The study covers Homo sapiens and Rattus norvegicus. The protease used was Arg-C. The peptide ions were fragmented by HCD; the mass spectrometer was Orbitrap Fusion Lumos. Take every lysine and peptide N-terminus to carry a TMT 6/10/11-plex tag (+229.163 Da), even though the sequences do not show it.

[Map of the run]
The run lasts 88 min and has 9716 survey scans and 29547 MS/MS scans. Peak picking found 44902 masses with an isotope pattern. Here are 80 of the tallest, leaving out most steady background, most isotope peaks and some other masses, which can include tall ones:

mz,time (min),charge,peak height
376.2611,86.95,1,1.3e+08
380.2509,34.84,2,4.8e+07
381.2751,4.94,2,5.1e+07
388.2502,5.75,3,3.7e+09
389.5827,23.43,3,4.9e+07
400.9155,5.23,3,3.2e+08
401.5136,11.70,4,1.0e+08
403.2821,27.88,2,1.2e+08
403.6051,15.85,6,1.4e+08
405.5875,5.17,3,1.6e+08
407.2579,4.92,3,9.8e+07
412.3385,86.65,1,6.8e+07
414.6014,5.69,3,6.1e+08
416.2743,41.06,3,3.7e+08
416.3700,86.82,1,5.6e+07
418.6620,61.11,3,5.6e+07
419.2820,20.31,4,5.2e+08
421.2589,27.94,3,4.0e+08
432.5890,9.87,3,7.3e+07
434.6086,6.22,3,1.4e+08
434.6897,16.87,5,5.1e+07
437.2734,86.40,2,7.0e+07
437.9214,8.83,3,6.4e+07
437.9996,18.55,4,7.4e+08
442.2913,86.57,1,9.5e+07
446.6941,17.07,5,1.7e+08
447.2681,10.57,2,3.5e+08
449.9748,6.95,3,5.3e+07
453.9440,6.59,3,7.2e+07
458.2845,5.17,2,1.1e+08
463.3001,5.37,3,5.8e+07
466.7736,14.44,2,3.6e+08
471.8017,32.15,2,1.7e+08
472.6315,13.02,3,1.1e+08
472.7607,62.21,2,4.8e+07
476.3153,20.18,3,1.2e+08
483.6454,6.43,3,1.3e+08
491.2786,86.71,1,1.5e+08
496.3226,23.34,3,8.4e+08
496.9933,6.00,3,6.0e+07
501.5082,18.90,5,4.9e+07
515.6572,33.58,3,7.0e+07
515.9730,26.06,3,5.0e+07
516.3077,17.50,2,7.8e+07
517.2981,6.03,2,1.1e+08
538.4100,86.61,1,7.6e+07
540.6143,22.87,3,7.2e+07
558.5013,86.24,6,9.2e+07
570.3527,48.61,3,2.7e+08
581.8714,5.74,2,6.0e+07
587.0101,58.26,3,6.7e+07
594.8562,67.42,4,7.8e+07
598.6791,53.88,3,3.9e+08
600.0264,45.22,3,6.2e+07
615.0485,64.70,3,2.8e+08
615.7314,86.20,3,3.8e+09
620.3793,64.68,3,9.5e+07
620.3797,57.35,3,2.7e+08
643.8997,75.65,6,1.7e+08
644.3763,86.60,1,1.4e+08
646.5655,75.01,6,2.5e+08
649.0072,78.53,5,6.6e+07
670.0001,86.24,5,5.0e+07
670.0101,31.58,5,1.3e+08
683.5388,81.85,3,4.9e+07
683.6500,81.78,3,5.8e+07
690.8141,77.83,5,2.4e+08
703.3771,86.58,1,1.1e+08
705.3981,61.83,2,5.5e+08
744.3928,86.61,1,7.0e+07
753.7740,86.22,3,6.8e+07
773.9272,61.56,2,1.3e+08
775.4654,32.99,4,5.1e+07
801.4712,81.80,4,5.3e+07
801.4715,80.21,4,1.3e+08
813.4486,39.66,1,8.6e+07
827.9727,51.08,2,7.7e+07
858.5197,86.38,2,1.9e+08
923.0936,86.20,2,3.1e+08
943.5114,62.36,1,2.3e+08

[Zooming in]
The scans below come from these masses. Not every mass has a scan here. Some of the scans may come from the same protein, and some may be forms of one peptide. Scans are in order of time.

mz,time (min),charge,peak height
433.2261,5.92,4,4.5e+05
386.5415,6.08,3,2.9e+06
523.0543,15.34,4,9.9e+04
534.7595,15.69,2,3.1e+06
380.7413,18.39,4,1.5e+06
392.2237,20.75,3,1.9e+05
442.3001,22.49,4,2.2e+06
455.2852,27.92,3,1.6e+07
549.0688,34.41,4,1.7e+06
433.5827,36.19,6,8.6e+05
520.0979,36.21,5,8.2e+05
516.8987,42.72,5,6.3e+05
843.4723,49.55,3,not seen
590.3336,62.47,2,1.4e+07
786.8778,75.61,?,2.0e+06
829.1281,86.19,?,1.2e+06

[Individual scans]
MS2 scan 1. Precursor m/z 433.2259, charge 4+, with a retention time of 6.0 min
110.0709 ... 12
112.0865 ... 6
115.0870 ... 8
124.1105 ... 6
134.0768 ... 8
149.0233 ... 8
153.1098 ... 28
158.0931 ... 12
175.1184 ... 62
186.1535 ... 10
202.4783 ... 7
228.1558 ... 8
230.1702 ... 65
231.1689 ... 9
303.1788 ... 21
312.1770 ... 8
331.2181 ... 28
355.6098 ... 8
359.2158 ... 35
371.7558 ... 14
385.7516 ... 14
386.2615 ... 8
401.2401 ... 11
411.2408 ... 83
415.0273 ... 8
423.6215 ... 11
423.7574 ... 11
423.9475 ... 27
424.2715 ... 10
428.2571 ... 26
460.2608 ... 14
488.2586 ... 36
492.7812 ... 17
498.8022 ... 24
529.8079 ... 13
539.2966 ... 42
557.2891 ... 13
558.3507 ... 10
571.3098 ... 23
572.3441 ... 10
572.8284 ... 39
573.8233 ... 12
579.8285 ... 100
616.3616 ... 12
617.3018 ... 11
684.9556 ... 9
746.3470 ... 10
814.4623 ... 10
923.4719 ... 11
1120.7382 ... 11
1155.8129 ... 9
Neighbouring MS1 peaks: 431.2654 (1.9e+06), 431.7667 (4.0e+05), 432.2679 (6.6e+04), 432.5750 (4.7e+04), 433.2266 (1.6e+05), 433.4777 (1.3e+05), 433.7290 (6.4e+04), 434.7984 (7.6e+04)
Annotation: y1 175.1184; y2 312.1770; y5^2 428.2571; y6^2 492.7812; b1 359.2158; b2 488.2586; b3 617.3018; b4 746.3470; y1-NH3 158.0931; a1 331.2181; a2 460.2608; immonium H 110.0709; immonium R-NH3 112.0865; cleaved tag 230.1702
Sequence: EEEEEGEKHR
ID confidence: almost certain
From: Coiled-coil domain-containing protein 12 (CCDC12, Q8WUD4, Homo sapiens)

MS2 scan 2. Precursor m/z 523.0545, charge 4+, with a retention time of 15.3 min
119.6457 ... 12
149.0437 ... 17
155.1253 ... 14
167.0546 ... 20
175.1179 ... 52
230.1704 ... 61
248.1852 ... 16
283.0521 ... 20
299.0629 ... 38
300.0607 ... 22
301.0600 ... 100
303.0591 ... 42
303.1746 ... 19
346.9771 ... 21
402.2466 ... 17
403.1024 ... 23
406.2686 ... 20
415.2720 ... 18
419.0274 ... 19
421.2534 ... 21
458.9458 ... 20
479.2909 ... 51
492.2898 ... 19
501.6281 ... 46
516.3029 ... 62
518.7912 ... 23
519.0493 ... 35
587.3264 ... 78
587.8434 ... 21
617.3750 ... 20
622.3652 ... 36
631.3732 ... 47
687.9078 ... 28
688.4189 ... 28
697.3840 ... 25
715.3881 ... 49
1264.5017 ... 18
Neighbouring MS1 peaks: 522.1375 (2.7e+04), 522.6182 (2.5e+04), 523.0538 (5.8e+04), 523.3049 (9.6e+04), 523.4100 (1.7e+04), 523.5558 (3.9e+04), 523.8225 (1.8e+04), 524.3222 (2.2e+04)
Annotation: y1 175.1179; y2 303.1746; y3 402.2466; y5 587.3264; y6 715.3881; b6^2 587.8434; b7^2 631.3732; b7^3 421.2534; b8^2 687.9078; b8^3 458.9458; b9^3 501.6281; b7-H2O^2 622.3652; parent-NH3^4 518.7912; cleaved tag 230.1704
Sequence: RNKSTESLQANVQR
ID confidence: almost certain
From: Large ribosomal subunit protein eL13 (RPL13, P26373, Homo sapiens)

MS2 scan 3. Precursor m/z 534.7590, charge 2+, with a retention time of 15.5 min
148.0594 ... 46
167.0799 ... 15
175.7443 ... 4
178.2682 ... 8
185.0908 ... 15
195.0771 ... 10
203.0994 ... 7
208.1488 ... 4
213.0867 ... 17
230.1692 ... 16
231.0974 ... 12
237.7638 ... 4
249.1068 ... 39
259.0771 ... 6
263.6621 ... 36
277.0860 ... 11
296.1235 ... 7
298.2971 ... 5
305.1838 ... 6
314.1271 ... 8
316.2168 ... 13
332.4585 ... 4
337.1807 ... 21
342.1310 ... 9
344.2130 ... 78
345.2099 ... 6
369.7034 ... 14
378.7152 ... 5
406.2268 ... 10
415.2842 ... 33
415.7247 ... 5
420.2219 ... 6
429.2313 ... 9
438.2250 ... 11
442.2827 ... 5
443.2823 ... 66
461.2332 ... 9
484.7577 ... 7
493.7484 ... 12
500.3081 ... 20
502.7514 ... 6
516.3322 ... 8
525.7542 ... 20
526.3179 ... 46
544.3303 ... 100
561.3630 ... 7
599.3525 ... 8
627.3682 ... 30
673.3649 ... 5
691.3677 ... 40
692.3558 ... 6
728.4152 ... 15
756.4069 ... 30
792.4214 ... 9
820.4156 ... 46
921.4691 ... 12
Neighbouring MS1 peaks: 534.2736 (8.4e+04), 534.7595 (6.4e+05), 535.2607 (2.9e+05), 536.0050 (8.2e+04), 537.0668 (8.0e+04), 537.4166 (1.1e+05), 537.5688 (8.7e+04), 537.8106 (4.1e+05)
Annotation: y1 148.0594; y2 249.1068; b1 344.2130; b2 443.2823; b3 544.3303; b4 691.3677; b5 820.4156; b6 921.4691; y2-H2O 231.0974; b3-H2O 526.3179; b4-CH4SO 627.3682; b4-H2O 673.3649; b5-CH4SO 756.4069; a1 316.2168; a2 415.2842; a3 516.3322; parent-H2O^2 525.7542; internal M[Oxidation]E-H2O 259.0771; internal M[Oxidation]E 277.0860; cleaved tag 230.1692
Sequence: NVTM[Oxidation]ETE
ID confidence: almost certain
From: Signal recognition particle 9 kDa protein (SRP9, P49458, Homo sapiens)

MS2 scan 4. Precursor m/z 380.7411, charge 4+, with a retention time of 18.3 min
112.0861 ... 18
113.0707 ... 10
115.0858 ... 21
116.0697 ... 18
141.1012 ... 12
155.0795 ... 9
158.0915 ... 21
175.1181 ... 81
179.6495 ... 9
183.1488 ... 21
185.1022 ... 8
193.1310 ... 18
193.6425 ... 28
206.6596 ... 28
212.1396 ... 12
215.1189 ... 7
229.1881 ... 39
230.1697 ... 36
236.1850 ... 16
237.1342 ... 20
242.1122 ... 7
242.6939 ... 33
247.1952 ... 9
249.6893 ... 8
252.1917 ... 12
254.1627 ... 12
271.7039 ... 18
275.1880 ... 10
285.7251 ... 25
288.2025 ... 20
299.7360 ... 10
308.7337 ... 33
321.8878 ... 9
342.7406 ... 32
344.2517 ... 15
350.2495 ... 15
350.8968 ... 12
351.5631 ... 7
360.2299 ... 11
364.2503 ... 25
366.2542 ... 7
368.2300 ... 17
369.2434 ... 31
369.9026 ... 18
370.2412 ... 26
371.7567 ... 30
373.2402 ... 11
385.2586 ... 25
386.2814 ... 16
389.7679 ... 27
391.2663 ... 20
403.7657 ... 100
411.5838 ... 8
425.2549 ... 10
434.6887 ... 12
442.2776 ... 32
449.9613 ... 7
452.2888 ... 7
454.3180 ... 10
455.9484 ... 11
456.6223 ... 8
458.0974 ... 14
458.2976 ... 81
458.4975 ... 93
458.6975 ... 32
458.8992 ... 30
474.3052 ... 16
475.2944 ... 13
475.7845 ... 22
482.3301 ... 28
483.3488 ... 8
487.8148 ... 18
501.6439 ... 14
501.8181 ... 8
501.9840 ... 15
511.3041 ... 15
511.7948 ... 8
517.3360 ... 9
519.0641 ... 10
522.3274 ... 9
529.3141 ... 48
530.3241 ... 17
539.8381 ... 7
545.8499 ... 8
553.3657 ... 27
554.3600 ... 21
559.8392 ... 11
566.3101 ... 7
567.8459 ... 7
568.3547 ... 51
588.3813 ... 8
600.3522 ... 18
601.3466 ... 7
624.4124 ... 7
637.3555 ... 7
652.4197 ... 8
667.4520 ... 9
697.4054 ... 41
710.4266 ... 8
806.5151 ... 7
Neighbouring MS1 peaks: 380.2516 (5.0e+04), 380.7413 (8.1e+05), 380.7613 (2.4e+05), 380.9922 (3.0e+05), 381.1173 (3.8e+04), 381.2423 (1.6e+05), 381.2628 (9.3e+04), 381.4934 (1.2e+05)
Annotation: y1 175.1181; y2 288.2025; y3 385.2586; y3^2 193.1310; y4 442.2776; y5 529.3141; y6 600.3522; y7 697.4054; y9^2 475.7845; y10^2 511.3041; y11^2 567.8459; b1 386.2814; b1^2 193.6425; b4 667.4520; b5^3 275.1880; b8^2 539.8381; b8^3 360.2299; b9^2 568.3547; b10^3 411.5838; y1-NH3 158.0915; y3-NH3 368.2300; y4-NH3 425.2549; b2-NH3 482.3301; b3-NH3 553.3657; b5-NH3 806.5151; b5-NH3^2 403.7657; b6-NH3^2 452.2888; b7-NH3^2 487.8148; b9-NH3^2 559.8392; internal PRPASG 566.3101; cleaved tag 230.1697
Sequence: RIAPRPASGPIR
ID confidence: almost certain
From: Large ribosomal subunit protein eL13 (RPL13, P26373, Homo sapiens)

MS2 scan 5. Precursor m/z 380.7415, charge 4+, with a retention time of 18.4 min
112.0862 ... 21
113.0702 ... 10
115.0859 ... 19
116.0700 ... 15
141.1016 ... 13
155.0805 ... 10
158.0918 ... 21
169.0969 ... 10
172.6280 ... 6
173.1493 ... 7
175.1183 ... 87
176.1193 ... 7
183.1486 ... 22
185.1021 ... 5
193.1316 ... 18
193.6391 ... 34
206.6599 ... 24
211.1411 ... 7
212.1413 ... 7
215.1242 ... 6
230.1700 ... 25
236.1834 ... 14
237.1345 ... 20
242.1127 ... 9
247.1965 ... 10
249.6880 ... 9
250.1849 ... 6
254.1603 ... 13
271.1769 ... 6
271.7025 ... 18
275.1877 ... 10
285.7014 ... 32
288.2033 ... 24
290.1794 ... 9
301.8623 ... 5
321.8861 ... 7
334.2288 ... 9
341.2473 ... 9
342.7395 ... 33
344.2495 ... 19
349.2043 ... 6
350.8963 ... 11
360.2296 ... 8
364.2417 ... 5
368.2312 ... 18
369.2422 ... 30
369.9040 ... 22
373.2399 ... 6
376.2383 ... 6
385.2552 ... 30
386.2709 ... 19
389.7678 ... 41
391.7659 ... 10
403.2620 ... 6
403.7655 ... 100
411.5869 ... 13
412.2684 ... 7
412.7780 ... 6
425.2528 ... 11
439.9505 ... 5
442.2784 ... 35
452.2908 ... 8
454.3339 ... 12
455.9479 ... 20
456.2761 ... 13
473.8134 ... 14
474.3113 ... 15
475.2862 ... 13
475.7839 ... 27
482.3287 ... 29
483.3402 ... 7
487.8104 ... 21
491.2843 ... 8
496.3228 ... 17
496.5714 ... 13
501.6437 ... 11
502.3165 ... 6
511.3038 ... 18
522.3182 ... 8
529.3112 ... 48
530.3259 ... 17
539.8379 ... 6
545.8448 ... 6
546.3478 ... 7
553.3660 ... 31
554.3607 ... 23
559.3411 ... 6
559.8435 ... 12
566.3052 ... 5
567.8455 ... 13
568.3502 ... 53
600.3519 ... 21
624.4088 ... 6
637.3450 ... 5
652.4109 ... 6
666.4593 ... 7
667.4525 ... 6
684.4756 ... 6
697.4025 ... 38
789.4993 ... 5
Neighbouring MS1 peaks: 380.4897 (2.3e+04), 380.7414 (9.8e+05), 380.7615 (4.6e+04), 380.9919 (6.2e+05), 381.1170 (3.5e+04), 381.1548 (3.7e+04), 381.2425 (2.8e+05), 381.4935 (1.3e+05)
The same precursor as scan 4 and at about the same time. Shared peaks include that scan's y3^2, y4, y5, y6, y7, y9^2, y10^2 and y11^2.
Annotation: y1 175.1183; y2 288.2033; y3 385.2552; y3^2 193.1316; y4 442.2784; y5 529.3112; y6 600.3519; y7 697.4025; y7^2 349.2043; y9^2 475.7839; y10^2 511.3038; y11^2 567.8455; b1 386.2709; b1^2 193.6391; b2^2 250.1849; b3^2 285.7014; b4 667.4525; b4^2 334.2288; b5^3 275.1877; b7^2 496.3228; b8^2 539.8379; b8^3 360.2296; b9^2 568.3502; b10^3 411.5869; y1-NH3 158.0918; y2-NH3 271.1769; y3-NH3 368.2312; y4-NH3 425.2528; b2-NH3 482.3287; b3-NH3 553.3660; b5-NH3^2 403.7655; b6-NH3^2 452.2908; b7-NH3^2 487.8104; b9-H2O^2 559.3411; b9-NH3^2 559.8435; parent-H2O^4 376.2383; internal AP-CO 141.1016; internal GP 155.0805; internal AP 169.0969; internal SGP 242.1127; internal PR 254.1603; internal PRPASG 566.3052; immonium R-NH3 112.0862; cleaved tag 230.1700; y1+i 176.1193
Sequence: RIAPRPASGPIR
ID confidence: almost certain
From: Large ribosomal subunit protein eL13 (RPL13, P26373, Homo sapiens)

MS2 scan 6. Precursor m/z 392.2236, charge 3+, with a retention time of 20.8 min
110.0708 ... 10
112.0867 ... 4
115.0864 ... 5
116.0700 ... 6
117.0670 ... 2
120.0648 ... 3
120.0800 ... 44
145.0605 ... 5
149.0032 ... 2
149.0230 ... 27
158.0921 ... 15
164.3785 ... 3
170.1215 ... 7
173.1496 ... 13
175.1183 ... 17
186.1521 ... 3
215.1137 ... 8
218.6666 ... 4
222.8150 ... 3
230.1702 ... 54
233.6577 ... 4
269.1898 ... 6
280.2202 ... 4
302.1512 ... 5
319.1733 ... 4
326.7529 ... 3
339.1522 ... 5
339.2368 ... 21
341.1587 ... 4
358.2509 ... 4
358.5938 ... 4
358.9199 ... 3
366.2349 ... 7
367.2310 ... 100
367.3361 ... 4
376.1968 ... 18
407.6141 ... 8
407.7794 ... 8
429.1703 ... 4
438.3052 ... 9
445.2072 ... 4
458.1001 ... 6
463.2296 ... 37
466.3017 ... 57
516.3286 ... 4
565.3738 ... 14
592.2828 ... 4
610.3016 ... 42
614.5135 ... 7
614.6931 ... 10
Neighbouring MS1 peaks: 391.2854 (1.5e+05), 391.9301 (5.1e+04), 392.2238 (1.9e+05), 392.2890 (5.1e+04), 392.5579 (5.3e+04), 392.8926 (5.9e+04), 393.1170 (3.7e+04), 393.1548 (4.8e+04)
Annotation: y1 175.1183; y3 319.1733; y4 376.1968; y5 463.2296; y6 610.3016; b1 367.2310; b2 466.3017; b2^2 233.6577; b3 565.3738; y1-NH3 158.0921; y2-NH3 215.1137; y3-NH3 302.1512; y6-H2O 592.2828; a1 339.2368; a2 438.3052; internal SG-CO 117.0670; internal SG 145.0605; immonium H 110.0708; immonium R-NH3 112.0867; immonium F 120.0800; cleaved tag 230.1702
Sequence: HVVFSGSGR
ID confidence: almost certain
From: Ribonuclease P protein subunit p25-like protein (RPP25L, Q8N5L8, Homo sapiens)

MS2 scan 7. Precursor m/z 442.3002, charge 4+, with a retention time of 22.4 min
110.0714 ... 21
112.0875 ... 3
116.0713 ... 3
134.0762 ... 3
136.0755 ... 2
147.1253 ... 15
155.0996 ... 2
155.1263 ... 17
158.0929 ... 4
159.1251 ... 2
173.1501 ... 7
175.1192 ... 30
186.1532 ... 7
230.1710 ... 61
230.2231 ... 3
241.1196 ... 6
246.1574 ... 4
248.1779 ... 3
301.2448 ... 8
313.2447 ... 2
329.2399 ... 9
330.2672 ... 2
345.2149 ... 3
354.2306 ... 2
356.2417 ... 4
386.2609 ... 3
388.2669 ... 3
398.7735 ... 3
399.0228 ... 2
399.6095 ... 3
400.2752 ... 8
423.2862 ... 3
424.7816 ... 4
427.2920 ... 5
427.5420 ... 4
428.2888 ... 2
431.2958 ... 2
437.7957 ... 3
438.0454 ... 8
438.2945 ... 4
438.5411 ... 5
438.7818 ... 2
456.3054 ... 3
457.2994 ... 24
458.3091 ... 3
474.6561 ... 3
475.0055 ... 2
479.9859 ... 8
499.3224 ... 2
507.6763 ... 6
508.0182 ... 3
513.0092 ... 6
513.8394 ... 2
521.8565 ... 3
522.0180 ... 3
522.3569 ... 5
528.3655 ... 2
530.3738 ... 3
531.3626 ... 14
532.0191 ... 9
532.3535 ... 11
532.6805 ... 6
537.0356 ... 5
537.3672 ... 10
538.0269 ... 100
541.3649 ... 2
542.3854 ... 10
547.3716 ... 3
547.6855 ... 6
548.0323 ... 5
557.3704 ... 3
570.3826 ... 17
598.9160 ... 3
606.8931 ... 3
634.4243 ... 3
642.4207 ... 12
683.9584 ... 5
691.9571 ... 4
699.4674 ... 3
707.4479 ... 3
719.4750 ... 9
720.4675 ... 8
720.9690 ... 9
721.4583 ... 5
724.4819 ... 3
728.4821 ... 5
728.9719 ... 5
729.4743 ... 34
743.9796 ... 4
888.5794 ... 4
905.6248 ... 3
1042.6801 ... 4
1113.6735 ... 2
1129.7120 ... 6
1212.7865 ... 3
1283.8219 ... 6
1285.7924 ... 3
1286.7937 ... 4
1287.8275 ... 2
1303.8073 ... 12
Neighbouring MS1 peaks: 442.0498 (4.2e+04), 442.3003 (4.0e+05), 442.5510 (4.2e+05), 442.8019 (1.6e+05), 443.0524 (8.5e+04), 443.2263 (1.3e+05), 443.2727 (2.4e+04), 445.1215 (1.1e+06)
Annotation: y1 175.1192; y2 246.1574; y5^2 530.3738; y6^3 399.6095; y8^2 683.9584; y8^3 456.3054; y9^2 719.4750; y9^3 479.9859; b1 329.2399; b2 400.2752; b3 457.2994; b4 570.3826; b5 707.4479; b5^2 354.2306; b7^3 474.6561; b8^3 507.6763; b9^3 531.3626; y1-NH3 158.0929; y5-NH3^2 521.8565; b5-H2O^2 345.2149; a1 301.2448; a4 542.3854; parent-H2O^4 437.7957; parent-NH3^4 438.0454; immonium H 110.0714; immonium R-NH3 112.0875; cleaved tag 230.1710; parent-NH3^4+i 438.2945; parent-NH3^4+2i 438.5411
Sequence: VAGIHKKVAR
ID confidence: almost certain
From: Large ribosomal subunit protein eL13 (RPL13, P26373, Homo sapiens)

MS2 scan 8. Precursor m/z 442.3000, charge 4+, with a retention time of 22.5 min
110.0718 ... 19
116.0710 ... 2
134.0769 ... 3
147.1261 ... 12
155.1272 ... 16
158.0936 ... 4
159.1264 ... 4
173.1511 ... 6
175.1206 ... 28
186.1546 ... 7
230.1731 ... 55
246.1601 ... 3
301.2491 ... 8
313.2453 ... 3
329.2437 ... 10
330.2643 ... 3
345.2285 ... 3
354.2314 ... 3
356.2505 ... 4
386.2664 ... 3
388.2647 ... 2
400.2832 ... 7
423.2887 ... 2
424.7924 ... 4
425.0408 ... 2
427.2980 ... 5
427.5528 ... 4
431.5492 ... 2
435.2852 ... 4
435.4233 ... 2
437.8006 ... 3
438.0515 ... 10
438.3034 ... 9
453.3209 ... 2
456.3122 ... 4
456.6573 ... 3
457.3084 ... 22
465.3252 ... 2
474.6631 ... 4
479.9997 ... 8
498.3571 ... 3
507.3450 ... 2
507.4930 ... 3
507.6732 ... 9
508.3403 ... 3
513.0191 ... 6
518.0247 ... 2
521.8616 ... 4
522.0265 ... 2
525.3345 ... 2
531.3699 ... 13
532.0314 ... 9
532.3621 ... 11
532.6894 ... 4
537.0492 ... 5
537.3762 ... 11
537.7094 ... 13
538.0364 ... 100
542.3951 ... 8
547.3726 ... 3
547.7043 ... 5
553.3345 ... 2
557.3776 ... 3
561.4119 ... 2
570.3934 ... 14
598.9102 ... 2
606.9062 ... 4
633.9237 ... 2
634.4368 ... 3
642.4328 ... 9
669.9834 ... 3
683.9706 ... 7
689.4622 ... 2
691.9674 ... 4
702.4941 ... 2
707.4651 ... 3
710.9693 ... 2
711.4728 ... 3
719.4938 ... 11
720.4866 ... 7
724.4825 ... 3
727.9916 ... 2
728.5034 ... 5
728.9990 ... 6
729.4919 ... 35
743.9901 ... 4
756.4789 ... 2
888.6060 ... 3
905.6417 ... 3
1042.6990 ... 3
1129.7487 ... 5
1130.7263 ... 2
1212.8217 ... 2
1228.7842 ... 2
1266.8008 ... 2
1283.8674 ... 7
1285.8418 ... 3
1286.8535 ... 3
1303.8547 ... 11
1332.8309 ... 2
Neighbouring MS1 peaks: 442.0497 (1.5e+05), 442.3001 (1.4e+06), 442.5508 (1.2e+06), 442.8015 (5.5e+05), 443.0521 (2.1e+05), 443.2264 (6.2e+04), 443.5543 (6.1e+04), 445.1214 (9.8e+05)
Same precursor as scan 7 and at about the same time. Shared peaks include that scan's b4, b5^2, b7^3, b9^3, y1, y2, y8^2 and y8^3.
Annotation: y1 175.1206; y2 246.1601; y3 345.2285; y4 702.4941; y6^2 598.9102; y8^2 683.9706; y8^3 456.3122; y9^2 719.4938; y9^3 479.9997; b1 329.2437; b2 400.2832; b3 457.3084; b4 570.3934; b5^2 354.2314; b7^3 474.6631; b9^3 531.3699; y1-NH3 158.0936; y5-NH3^2 521.8616; y9-NH3^2 710.9693; a1 301.2491; a4 542.3951; parent-H2O^4 437.8006; parent-NH3^4 438.0515; immonium H 110.0718; cleaved tag 230.1731; parent-NH3^4+i 438.3034; y9-NH3^2+i 711.4728
Sequence: VAGIHKKVAR
ID confidence: almost certain
From: Large ribosomal subunit protein eL13 (RPL13, P26373, Homo sapiens)

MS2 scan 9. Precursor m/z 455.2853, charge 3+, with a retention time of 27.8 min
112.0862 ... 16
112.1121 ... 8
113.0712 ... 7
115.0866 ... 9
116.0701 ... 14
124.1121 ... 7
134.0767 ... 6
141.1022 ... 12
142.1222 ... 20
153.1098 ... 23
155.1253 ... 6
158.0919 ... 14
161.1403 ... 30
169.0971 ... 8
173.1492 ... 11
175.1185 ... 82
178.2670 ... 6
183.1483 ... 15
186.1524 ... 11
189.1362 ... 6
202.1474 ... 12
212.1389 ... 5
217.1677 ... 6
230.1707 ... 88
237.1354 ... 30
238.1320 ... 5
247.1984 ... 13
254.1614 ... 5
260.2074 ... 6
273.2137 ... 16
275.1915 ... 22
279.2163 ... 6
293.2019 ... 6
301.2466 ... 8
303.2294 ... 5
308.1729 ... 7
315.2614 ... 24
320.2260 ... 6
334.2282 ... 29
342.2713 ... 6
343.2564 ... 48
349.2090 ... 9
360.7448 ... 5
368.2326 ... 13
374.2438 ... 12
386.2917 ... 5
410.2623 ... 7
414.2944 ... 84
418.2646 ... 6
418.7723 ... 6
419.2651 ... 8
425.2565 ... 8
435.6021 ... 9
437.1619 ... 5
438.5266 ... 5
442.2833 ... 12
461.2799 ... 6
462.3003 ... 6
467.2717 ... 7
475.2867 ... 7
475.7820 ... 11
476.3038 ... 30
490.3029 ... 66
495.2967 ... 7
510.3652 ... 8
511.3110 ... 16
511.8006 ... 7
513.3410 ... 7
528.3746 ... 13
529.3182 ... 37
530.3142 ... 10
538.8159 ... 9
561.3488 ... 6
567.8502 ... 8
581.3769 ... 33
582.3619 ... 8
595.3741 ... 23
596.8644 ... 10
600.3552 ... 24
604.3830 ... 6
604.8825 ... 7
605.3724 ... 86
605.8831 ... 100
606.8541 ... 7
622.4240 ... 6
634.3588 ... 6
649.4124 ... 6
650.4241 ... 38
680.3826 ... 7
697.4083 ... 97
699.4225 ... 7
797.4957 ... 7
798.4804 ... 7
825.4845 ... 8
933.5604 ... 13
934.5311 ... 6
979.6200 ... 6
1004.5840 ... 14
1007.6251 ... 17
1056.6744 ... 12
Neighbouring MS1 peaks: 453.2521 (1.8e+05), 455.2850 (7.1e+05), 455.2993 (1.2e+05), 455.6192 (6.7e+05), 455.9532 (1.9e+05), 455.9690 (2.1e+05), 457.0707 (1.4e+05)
Against scan 4, the neutral mass is about 156.10 Da lighter. The peaks in common include scan 4's y1, y4, y5, y6, y7, y9^2 and y10^2. Moved by the same mass, divided by the ion's charge: scan 4's b9^2 to 490.3029 (b8^2 here).
Annotation: y1 175.1185; y4 442.2833; y5 529.3182; y6 600.3552; y7 697.4083; y7^2 349.2090; y9^2 475.7820; y10^2 511.3110; b1 343.2564; b2 414.2944; b4^2 334.2282; b6^2 418.2646; b8^2 490.3029; b9^2 538.8159; b10^2 595.3741; y1-NH3 158.0919; y3-NH3 368.2326; y4-NH3 425.2565; y7-NH3 680.3826; y9-NH3^2 467.2717; y10-NH3 1004.5840; b4-NH3 650.4241; b5-NH3^2 374.2438; b9-NH3^2 530.3142; a1 315.2614; a2 386.2917; internal AP-CO 141.1022; internal AP 169.0971; internal PR 254.1614; cleaved tag 230.1707
Sequence: IAPRPASGPIR
ID confidence: almost certain
From: Large ribosomal subunit protein eL13 (RPL13, P26373, Homo sapiens)

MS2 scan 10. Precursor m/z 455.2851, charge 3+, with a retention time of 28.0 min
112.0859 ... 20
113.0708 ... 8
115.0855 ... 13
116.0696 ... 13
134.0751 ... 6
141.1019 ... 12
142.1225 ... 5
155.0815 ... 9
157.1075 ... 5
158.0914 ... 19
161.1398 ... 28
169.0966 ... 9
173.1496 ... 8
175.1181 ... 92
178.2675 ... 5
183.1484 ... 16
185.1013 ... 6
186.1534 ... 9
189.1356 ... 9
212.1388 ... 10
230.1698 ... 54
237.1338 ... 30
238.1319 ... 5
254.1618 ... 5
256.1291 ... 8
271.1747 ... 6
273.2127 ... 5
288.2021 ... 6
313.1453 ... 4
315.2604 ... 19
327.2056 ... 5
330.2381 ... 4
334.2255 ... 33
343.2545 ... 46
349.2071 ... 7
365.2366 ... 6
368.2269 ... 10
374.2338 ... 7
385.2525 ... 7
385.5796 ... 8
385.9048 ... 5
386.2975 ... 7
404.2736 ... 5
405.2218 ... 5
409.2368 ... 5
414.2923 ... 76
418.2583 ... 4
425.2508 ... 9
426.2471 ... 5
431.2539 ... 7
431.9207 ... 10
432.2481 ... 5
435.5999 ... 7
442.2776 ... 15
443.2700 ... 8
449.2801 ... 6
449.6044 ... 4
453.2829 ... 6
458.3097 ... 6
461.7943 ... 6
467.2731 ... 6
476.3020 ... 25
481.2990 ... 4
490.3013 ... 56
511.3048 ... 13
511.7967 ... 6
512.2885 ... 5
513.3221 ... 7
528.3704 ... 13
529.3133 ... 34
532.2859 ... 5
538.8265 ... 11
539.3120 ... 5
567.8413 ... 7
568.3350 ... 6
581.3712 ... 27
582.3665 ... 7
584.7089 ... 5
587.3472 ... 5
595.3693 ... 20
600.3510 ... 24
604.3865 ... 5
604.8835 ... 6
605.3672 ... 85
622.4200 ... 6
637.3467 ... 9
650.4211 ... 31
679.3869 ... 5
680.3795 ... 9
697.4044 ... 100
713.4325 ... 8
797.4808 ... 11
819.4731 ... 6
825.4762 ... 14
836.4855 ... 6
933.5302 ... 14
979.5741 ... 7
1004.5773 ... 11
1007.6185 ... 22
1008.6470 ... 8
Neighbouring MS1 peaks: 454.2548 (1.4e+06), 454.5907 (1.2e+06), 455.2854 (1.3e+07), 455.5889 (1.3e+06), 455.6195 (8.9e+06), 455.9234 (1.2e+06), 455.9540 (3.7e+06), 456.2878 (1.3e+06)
Same precursor as scan 9 and at about the same time. Shared peaks include scan 9's b10^2, y1, y4, y5, y6, y7, y7^2 and y10^2.
Annotation: y1 175.1181; y2 288.2021; y3 385.2525; y4 442.2776; y5 529.3133; y6 600.3510; y7 697.4044; y7^2 349.2071; y10^2 511.3048; b1 343.2545; b2 414.2923; b4^2 334.2255; b7^2 461.7943; b8 979.5741; b8^2 490.3013; b9^2 538.8265; b10^2 595.3693; y1-H2O 157.1075; y1-NH3 158.0914; y2-NH3 271.1747; y3-NH3 368.2269; y4-NH3 425.2508; y5-NH3 512.2885; y7-H2O 679.3869; y7-NH3 680.3795; y8-NH3 836.4855; y9-NH3 933.5302; y9-NH3^2 467.2731; y10-NH3 1004.5773; b4-NH3 650.4211; b5-NH3^2 374.2338; b7-NH3^2 453.2829; b8-H2O^2 481.2990; a1 315.2604; a2 386.2975; parent-H2O^3 449.2801; parent-NH3^3 449.6044; internal AP-CO 141.1019; internal GP 155.0815; internal AP 169.0966; internal PR 254.1618; internal PAS 256.1291; immonium R-NH3 112.0859; cleaved tag 230.1698
Sequence: IAPRPASGPIR
ID confidence: almost certain
From: Large ribosomal subunit protein eL13 (RPL13, P26373, Homo sapiens)

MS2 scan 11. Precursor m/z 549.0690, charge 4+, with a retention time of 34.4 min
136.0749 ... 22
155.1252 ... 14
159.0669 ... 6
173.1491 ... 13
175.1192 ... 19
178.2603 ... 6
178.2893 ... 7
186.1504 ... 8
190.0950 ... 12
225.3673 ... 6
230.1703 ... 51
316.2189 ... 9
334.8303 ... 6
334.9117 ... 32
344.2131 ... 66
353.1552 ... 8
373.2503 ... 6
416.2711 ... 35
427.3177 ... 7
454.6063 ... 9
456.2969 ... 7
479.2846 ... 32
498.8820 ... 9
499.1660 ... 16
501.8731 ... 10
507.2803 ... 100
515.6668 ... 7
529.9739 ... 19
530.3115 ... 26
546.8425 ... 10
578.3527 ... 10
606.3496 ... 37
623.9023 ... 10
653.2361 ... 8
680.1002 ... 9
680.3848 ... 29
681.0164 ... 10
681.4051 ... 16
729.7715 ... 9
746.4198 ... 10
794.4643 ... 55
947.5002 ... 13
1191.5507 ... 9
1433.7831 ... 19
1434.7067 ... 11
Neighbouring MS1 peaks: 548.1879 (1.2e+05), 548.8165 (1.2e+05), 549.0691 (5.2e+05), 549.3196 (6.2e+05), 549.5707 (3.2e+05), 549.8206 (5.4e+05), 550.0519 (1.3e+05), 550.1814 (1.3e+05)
Annotation: y1 175.1192; y4^3 334.9117; y5^3 373.2503; y6^2 623.9023; y6^3 416.2711; y7^2 681.4051; y7^3 454.6063; y9^2 794.4643; y9^3 529.9739; b1 344.2131; b2 507.2803; b3 606.3496; b8 1191.5507; a1 316.2189; a2 479.2846; a3 578.3527; immonium Y 136.0749; cleaved tag 230.1703; y9^3+i 530.3115
Sequence: NYVPEDEDLKKR
ID confidence: almost certain
From: Coiled-coil domain-containing protein 12 (CCDC12, Q8WUD4, Homo sapiens)

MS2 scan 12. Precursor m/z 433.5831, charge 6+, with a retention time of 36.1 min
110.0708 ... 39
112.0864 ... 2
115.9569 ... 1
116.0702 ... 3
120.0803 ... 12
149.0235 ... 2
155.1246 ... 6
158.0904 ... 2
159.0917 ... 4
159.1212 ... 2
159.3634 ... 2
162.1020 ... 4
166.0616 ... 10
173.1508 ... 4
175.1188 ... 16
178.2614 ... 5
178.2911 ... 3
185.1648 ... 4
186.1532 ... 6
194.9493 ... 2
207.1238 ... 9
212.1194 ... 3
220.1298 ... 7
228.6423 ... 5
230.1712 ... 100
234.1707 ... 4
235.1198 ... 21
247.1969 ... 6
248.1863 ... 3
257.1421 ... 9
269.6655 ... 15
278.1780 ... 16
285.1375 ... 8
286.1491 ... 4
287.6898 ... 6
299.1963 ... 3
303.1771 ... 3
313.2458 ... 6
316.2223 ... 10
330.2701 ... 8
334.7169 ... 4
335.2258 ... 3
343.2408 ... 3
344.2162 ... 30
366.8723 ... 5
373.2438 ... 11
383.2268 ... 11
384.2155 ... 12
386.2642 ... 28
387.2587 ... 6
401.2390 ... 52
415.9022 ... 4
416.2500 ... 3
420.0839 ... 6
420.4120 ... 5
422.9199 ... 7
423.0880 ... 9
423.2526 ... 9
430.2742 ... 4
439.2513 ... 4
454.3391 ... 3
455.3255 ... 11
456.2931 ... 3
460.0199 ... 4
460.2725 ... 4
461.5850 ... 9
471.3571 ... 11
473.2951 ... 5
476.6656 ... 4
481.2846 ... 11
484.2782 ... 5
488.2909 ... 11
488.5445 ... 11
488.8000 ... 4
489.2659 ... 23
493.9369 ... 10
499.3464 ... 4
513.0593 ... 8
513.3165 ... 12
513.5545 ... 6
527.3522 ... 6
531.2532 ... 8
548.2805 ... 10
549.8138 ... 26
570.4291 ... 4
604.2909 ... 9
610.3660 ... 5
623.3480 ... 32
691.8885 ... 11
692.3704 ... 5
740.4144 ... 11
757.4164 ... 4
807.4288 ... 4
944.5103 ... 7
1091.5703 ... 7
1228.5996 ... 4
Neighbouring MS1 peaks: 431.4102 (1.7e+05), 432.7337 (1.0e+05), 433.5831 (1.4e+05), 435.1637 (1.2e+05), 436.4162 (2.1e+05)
Annotation: y1 175.1188; y2 303.1771; y3 489.2659; y4 604.2909; y5^2 481.2846; y6^2 549.8138; y6^3 366.8723; y7^2 623.3480; y7^3 415.9022; y8^2 691.8885; y8^3 461.5850; y9^2 740.4144; y9^3 493.9369; b1 344.2162; b2 401.2390; b3 548.2805; y1-NH3 158.0904; y2-NH3 286.1491; y5-NH3 944.5103; b2-H2O 383.2268; b2-NH3 384.2155; b3-CH4SO 484.2782; b3-NH3 531.2532; a1 316.2223; a2 373.2438; parent-CH4SO^6 422.9199; immonium H 110.0708; immonium F 120.0803; immonium W 159.0917; cleaved tag 230.1712; parent-CH4SO^6+i 423.0880; parent-CH4SO^6+2i 423.2526
Sequence: NGM[Oxidation]VLKPHFHKDWQR
ID confidence: almost certain
From: Large ribosomal subunit protein eL13 (RPL13, P26373, Homo sapiens)

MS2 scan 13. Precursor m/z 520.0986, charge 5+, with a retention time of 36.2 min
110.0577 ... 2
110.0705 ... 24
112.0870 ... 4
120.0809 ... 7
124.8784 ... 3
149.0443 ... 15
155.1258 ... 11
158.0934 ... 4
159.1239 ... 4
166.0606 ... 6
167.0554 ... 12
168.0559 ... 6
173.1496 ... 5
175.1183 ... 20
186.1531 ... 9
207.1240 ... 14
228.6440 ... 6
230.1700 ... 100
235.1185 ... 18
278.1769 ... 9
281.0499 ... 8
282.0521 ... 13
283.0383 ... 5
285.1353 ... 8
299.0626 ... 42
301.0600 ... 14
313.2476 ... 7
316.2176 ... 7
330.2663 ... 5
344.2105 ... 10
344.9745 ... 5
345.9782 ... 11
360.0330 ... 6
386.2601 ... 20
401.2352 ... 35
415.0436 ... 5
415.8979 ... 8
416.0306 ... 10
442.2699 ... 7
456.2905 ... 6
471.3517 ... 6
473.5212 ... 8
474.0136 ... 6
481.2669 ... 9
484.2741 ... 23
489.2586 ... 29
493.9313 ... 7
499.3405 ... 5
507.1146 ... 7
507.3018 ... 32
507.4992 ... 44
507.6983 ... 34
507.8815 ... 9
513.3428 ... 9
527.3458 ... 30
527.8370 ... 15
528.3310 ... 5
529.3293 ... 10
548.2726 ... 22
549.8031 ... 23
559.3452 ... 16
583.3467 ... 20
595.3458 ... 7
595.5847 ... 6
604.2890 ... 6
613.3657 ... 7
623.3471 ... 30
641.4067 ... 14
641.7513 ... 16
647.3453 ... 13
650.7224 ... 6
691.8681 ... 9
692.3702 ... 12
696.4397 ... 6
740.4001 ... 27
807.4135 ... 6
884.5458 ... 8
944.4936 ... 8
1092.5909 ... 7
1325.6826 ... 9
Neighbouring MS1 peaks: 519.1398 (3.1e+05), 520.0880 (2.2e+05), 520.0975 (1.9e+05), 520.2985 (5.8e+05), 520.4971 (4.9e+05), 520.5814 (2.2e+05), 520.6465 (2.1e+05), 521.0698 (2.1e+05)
The same neutral mass as scan 12, in a different charge state and at about the same time. Shared peaks include that scan's y1, y3, y4, y6^2, y7^2, y7^3, y9^2 and y9^3.
Annotation: y1 175.1183; y3 489.2586; y4 604.2890; y5^2 481.2669; y6^2 549.8031; y7^2 623.3471; y7^3 415.8979; y8^2 691.8681; y9^2 740.4001; y9^3 493.9313; y11^3 650.7224; b1 344.2105; b2 401.2352; b3 548.2726; b4 647.3453; b6^2 559.3452; y1-NH3 158.0934; b3-CH4SO 484.2741; a1 316.2176; parent-CH4SO^5 507.3018; immonium H 110.0705; immonium R-NH3 112.0870; immonium F 120.0809; cleaved tag 230.1700; parent-CH4SO^5+i 507.4992; parent-CH4SO^5+2i 507.6983; y8^2+i 692.3702
Sequence: NGM[Oxidation]VLKPHFHKDWQR
ID confidence: almost certain
From: Large ribosomal subunit protein eL13 (RPL13, P26373, Homo sapiens)

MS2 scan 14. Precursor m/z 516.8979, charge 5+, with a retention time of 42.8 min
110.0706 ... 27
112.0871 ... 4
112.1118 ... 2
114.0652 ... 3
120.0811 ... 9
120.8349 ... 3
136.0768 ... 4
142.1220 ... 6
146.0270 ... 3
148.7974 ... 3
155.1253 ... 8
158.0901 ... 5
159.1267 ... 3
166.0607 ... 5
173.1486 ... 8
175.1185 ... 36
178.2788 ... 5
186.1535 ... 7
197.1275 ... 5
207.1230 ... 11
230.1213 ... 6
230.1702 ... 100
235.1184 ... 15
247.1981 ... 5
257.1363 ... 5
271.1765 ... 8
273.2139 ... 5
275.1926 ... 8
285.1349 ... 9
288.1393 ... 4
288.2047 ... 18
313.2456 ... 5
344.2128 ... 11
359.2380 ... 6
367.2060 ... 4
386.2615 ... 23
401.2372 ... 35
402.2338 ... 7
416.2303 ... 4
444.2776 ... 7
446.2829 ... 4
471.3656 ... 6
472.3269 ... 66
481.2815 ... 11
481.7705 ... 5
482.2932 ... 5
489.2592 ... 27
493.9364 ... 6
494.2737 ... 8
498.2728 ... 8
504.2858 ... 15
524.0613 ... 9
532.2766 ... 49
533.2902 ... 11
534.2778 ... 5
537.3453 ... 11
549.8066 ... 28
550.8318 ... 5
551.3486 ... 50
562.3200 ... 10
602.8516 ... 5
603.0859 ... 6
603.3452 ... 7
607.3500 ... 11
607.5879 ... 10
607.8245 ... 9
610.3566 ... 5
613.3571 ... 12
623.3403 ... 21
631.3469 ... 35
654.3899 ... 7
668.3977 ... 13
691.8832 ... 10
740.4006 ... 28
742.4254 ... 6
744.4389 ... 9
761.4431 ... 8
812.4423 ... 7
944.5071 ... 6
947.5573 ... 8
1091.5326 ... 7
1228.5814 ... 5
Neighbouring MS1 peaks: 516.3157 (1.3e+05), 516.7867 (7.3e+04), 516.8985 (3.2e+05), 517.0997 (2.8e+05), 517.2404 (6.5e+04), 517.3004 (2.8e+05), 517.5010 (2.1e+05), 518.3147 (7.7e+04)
Against scan 12, this peptide measures about 16.00 Da lighter. The peaks in common include scan 12's b2, y1, y3, y5^2, y6^2, y7^2, y9^2 and y9^3. Shifted by that mass: that scan's b3 to 532.2766.
Annotation: y1 175.1185; y3 489.2592; y5^2 481.2815; y6^2 549.8066; y7^2 623.3403; y9^2 740.4006; y9^3 493.9364; b1 344.2128; b2 401.2372; b3 532.2766; b4 631.3469; b5 744.4389; b6^2 551.3486; b8^2 668.3977; y1-NH3 158.0901; y5-NH3 944.5071; a3 504.2858; internal PH-CO 207.1230; internal PH 235.1184; internal HF 285.1349; internal GMV 288.1393; internal HKD 610.3566; immonium H 110.0706; immonium R-NH3 112.0871; immonium F 120.0811; cleaved tag 230.1702; y9^3+i 494.2737
Sequence: NGMVLKPHFHKDWQR
ID confidence: almost certain
From: Large ribosomal subunit protein eL13 (RPL13, P26373, Homo sapiens)

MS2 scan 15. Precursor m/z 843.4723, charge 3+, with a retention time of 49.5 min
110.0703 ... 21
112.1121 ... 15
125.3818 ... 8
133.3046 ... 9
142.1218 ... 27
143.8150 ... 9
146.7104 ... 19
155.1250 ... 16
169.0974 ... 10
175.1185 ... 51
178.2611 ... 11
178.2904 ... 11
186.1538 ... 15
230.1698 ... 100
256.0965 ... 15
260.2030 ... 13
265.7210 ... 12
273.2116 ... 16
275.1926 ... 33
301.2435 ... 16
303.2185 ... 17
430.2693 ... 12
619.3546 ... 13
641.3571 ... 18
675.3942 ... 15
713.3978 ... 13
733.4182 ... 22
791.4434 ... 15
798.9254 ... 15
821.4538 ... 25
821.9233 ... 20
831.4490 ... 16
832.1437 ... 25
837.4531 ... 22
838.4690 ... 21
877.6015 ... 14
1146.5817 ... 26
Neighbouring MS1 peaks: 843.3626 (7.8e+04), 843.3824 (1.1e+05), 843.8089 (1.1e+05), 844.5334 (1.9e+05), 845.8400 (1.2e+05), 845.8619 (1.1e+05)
Annotation: -
Sequence: no reliable match

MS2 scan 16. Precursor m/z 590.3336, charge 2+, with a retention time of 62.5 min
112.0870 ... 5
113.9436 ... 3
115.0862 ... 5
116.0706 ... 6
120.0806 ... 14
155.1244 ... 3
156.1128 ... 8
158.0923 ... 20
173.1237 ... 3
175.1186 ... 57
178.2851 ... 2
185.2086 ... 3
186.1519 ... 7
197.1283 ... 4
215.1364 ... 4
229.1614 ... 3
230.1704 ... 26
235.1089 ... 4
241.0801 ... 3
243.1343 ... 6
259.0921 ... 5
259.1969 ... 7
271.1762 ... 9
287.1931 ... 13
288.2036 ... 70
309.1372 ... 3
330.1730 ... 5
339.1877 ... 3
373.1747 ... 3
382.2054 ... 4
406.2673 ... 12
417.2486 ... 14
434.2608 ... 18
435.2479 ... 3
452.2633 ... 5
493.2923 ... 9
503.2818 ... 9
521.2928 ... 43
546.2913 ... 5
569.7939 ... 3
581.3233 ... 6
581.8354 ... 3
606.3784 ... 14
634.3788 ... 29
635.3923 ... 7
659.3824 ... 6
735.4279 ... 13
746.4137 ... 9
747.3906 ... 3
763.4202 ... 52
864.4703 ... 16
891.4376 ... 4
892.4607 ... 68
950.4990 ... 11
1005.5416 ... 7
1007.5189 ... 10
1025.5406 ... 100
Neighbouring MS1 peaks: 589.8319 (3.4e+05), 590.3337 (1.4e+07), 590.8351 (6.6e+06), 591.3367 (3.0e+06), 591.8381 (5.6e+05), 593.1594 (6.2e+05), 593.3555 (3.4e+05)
Annotation: y1 175.1186; y2 288.2036; y3 417.2486; y4 546.2913; y5 659.3824; y6 746.4137; b1 287.1931; b2 434.2608; b3 521.2928; b4 634.3788; b5 763.4202; b6 892.4607; b7 1005.5416; y1-NH3 158.0923; y2-NH3 271.1762; b3-H2O 503.2818; a1 259.1969; a2 406.2673; a3 493.2923; a4 606.3784; a5 735.4279; a6 864.4703; parent-H2O^2 581.3233; internal FS 235.1089; internal EE-H2O 241.0801; internal LE 243.1343; internal EE 259.0921; immonium R-NH3 112.0870; immonium F 120.0806; cleaved tag 230.1704
Sequence: GFSLEELR
ID confidence: almost certain
From: Large ribosomal subunit protein eL13 (RPL13, P26373, Homo sapiens)

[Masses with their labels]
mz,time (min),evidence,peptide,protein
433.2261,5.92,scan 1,EEEEEGEKHR,CCDC12
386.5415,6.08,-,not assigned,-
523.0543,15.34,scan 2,RNKSTESLQANVQR,RPL13
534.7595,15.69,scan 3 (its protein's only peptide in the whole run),NVTM[Oxidation]ETE,SRP9 (rests on one peptide)
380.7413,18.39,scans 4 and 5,RIAPRPASGPIR,RPL13
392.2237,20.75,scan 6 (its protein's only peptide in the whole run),HVVFSGSGR,RPP25L (rests on one peptide)
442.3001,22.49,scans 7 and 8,VAGIHKKVAR,RPL13
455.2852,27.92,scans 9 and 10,IAPRPASGPIR,RPL13
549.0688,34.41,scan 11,NYVPEDEDLKKR,CCDC12
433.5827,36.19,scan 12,NGM[Oxidation]VLKPHFHKDWQR,RPL13
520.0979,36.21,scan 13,NGM[Oxidation]VLKPHFHKDWQR,RPL13
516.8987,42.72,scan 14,NGMVLKPHFHKDWQR,RPL13
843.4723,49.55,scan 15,not assigned,-
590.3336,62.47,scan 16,GFSLEELR,RPL13
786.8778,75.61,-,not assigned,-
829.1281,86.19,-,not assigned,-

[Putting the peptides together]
- Scans 1 and 11: 2 peptides of Coiled-coil domain-containing protein 12 (CCDC12, Q8WUD4, Homo sapiens). These scans cover residues 46-55 and 61-72 of its 166 residues.
- Scans 2, 4, 5, 7, 8, 9, 10, 12, 13, 14 and 16: 6 peptides of Large ribosomal subunit protein eL13 (RPL13, P26373, Homo sapiens). These scans cover residues 6-20, 45-56, 75-92 and 103-116 of its 211 residues.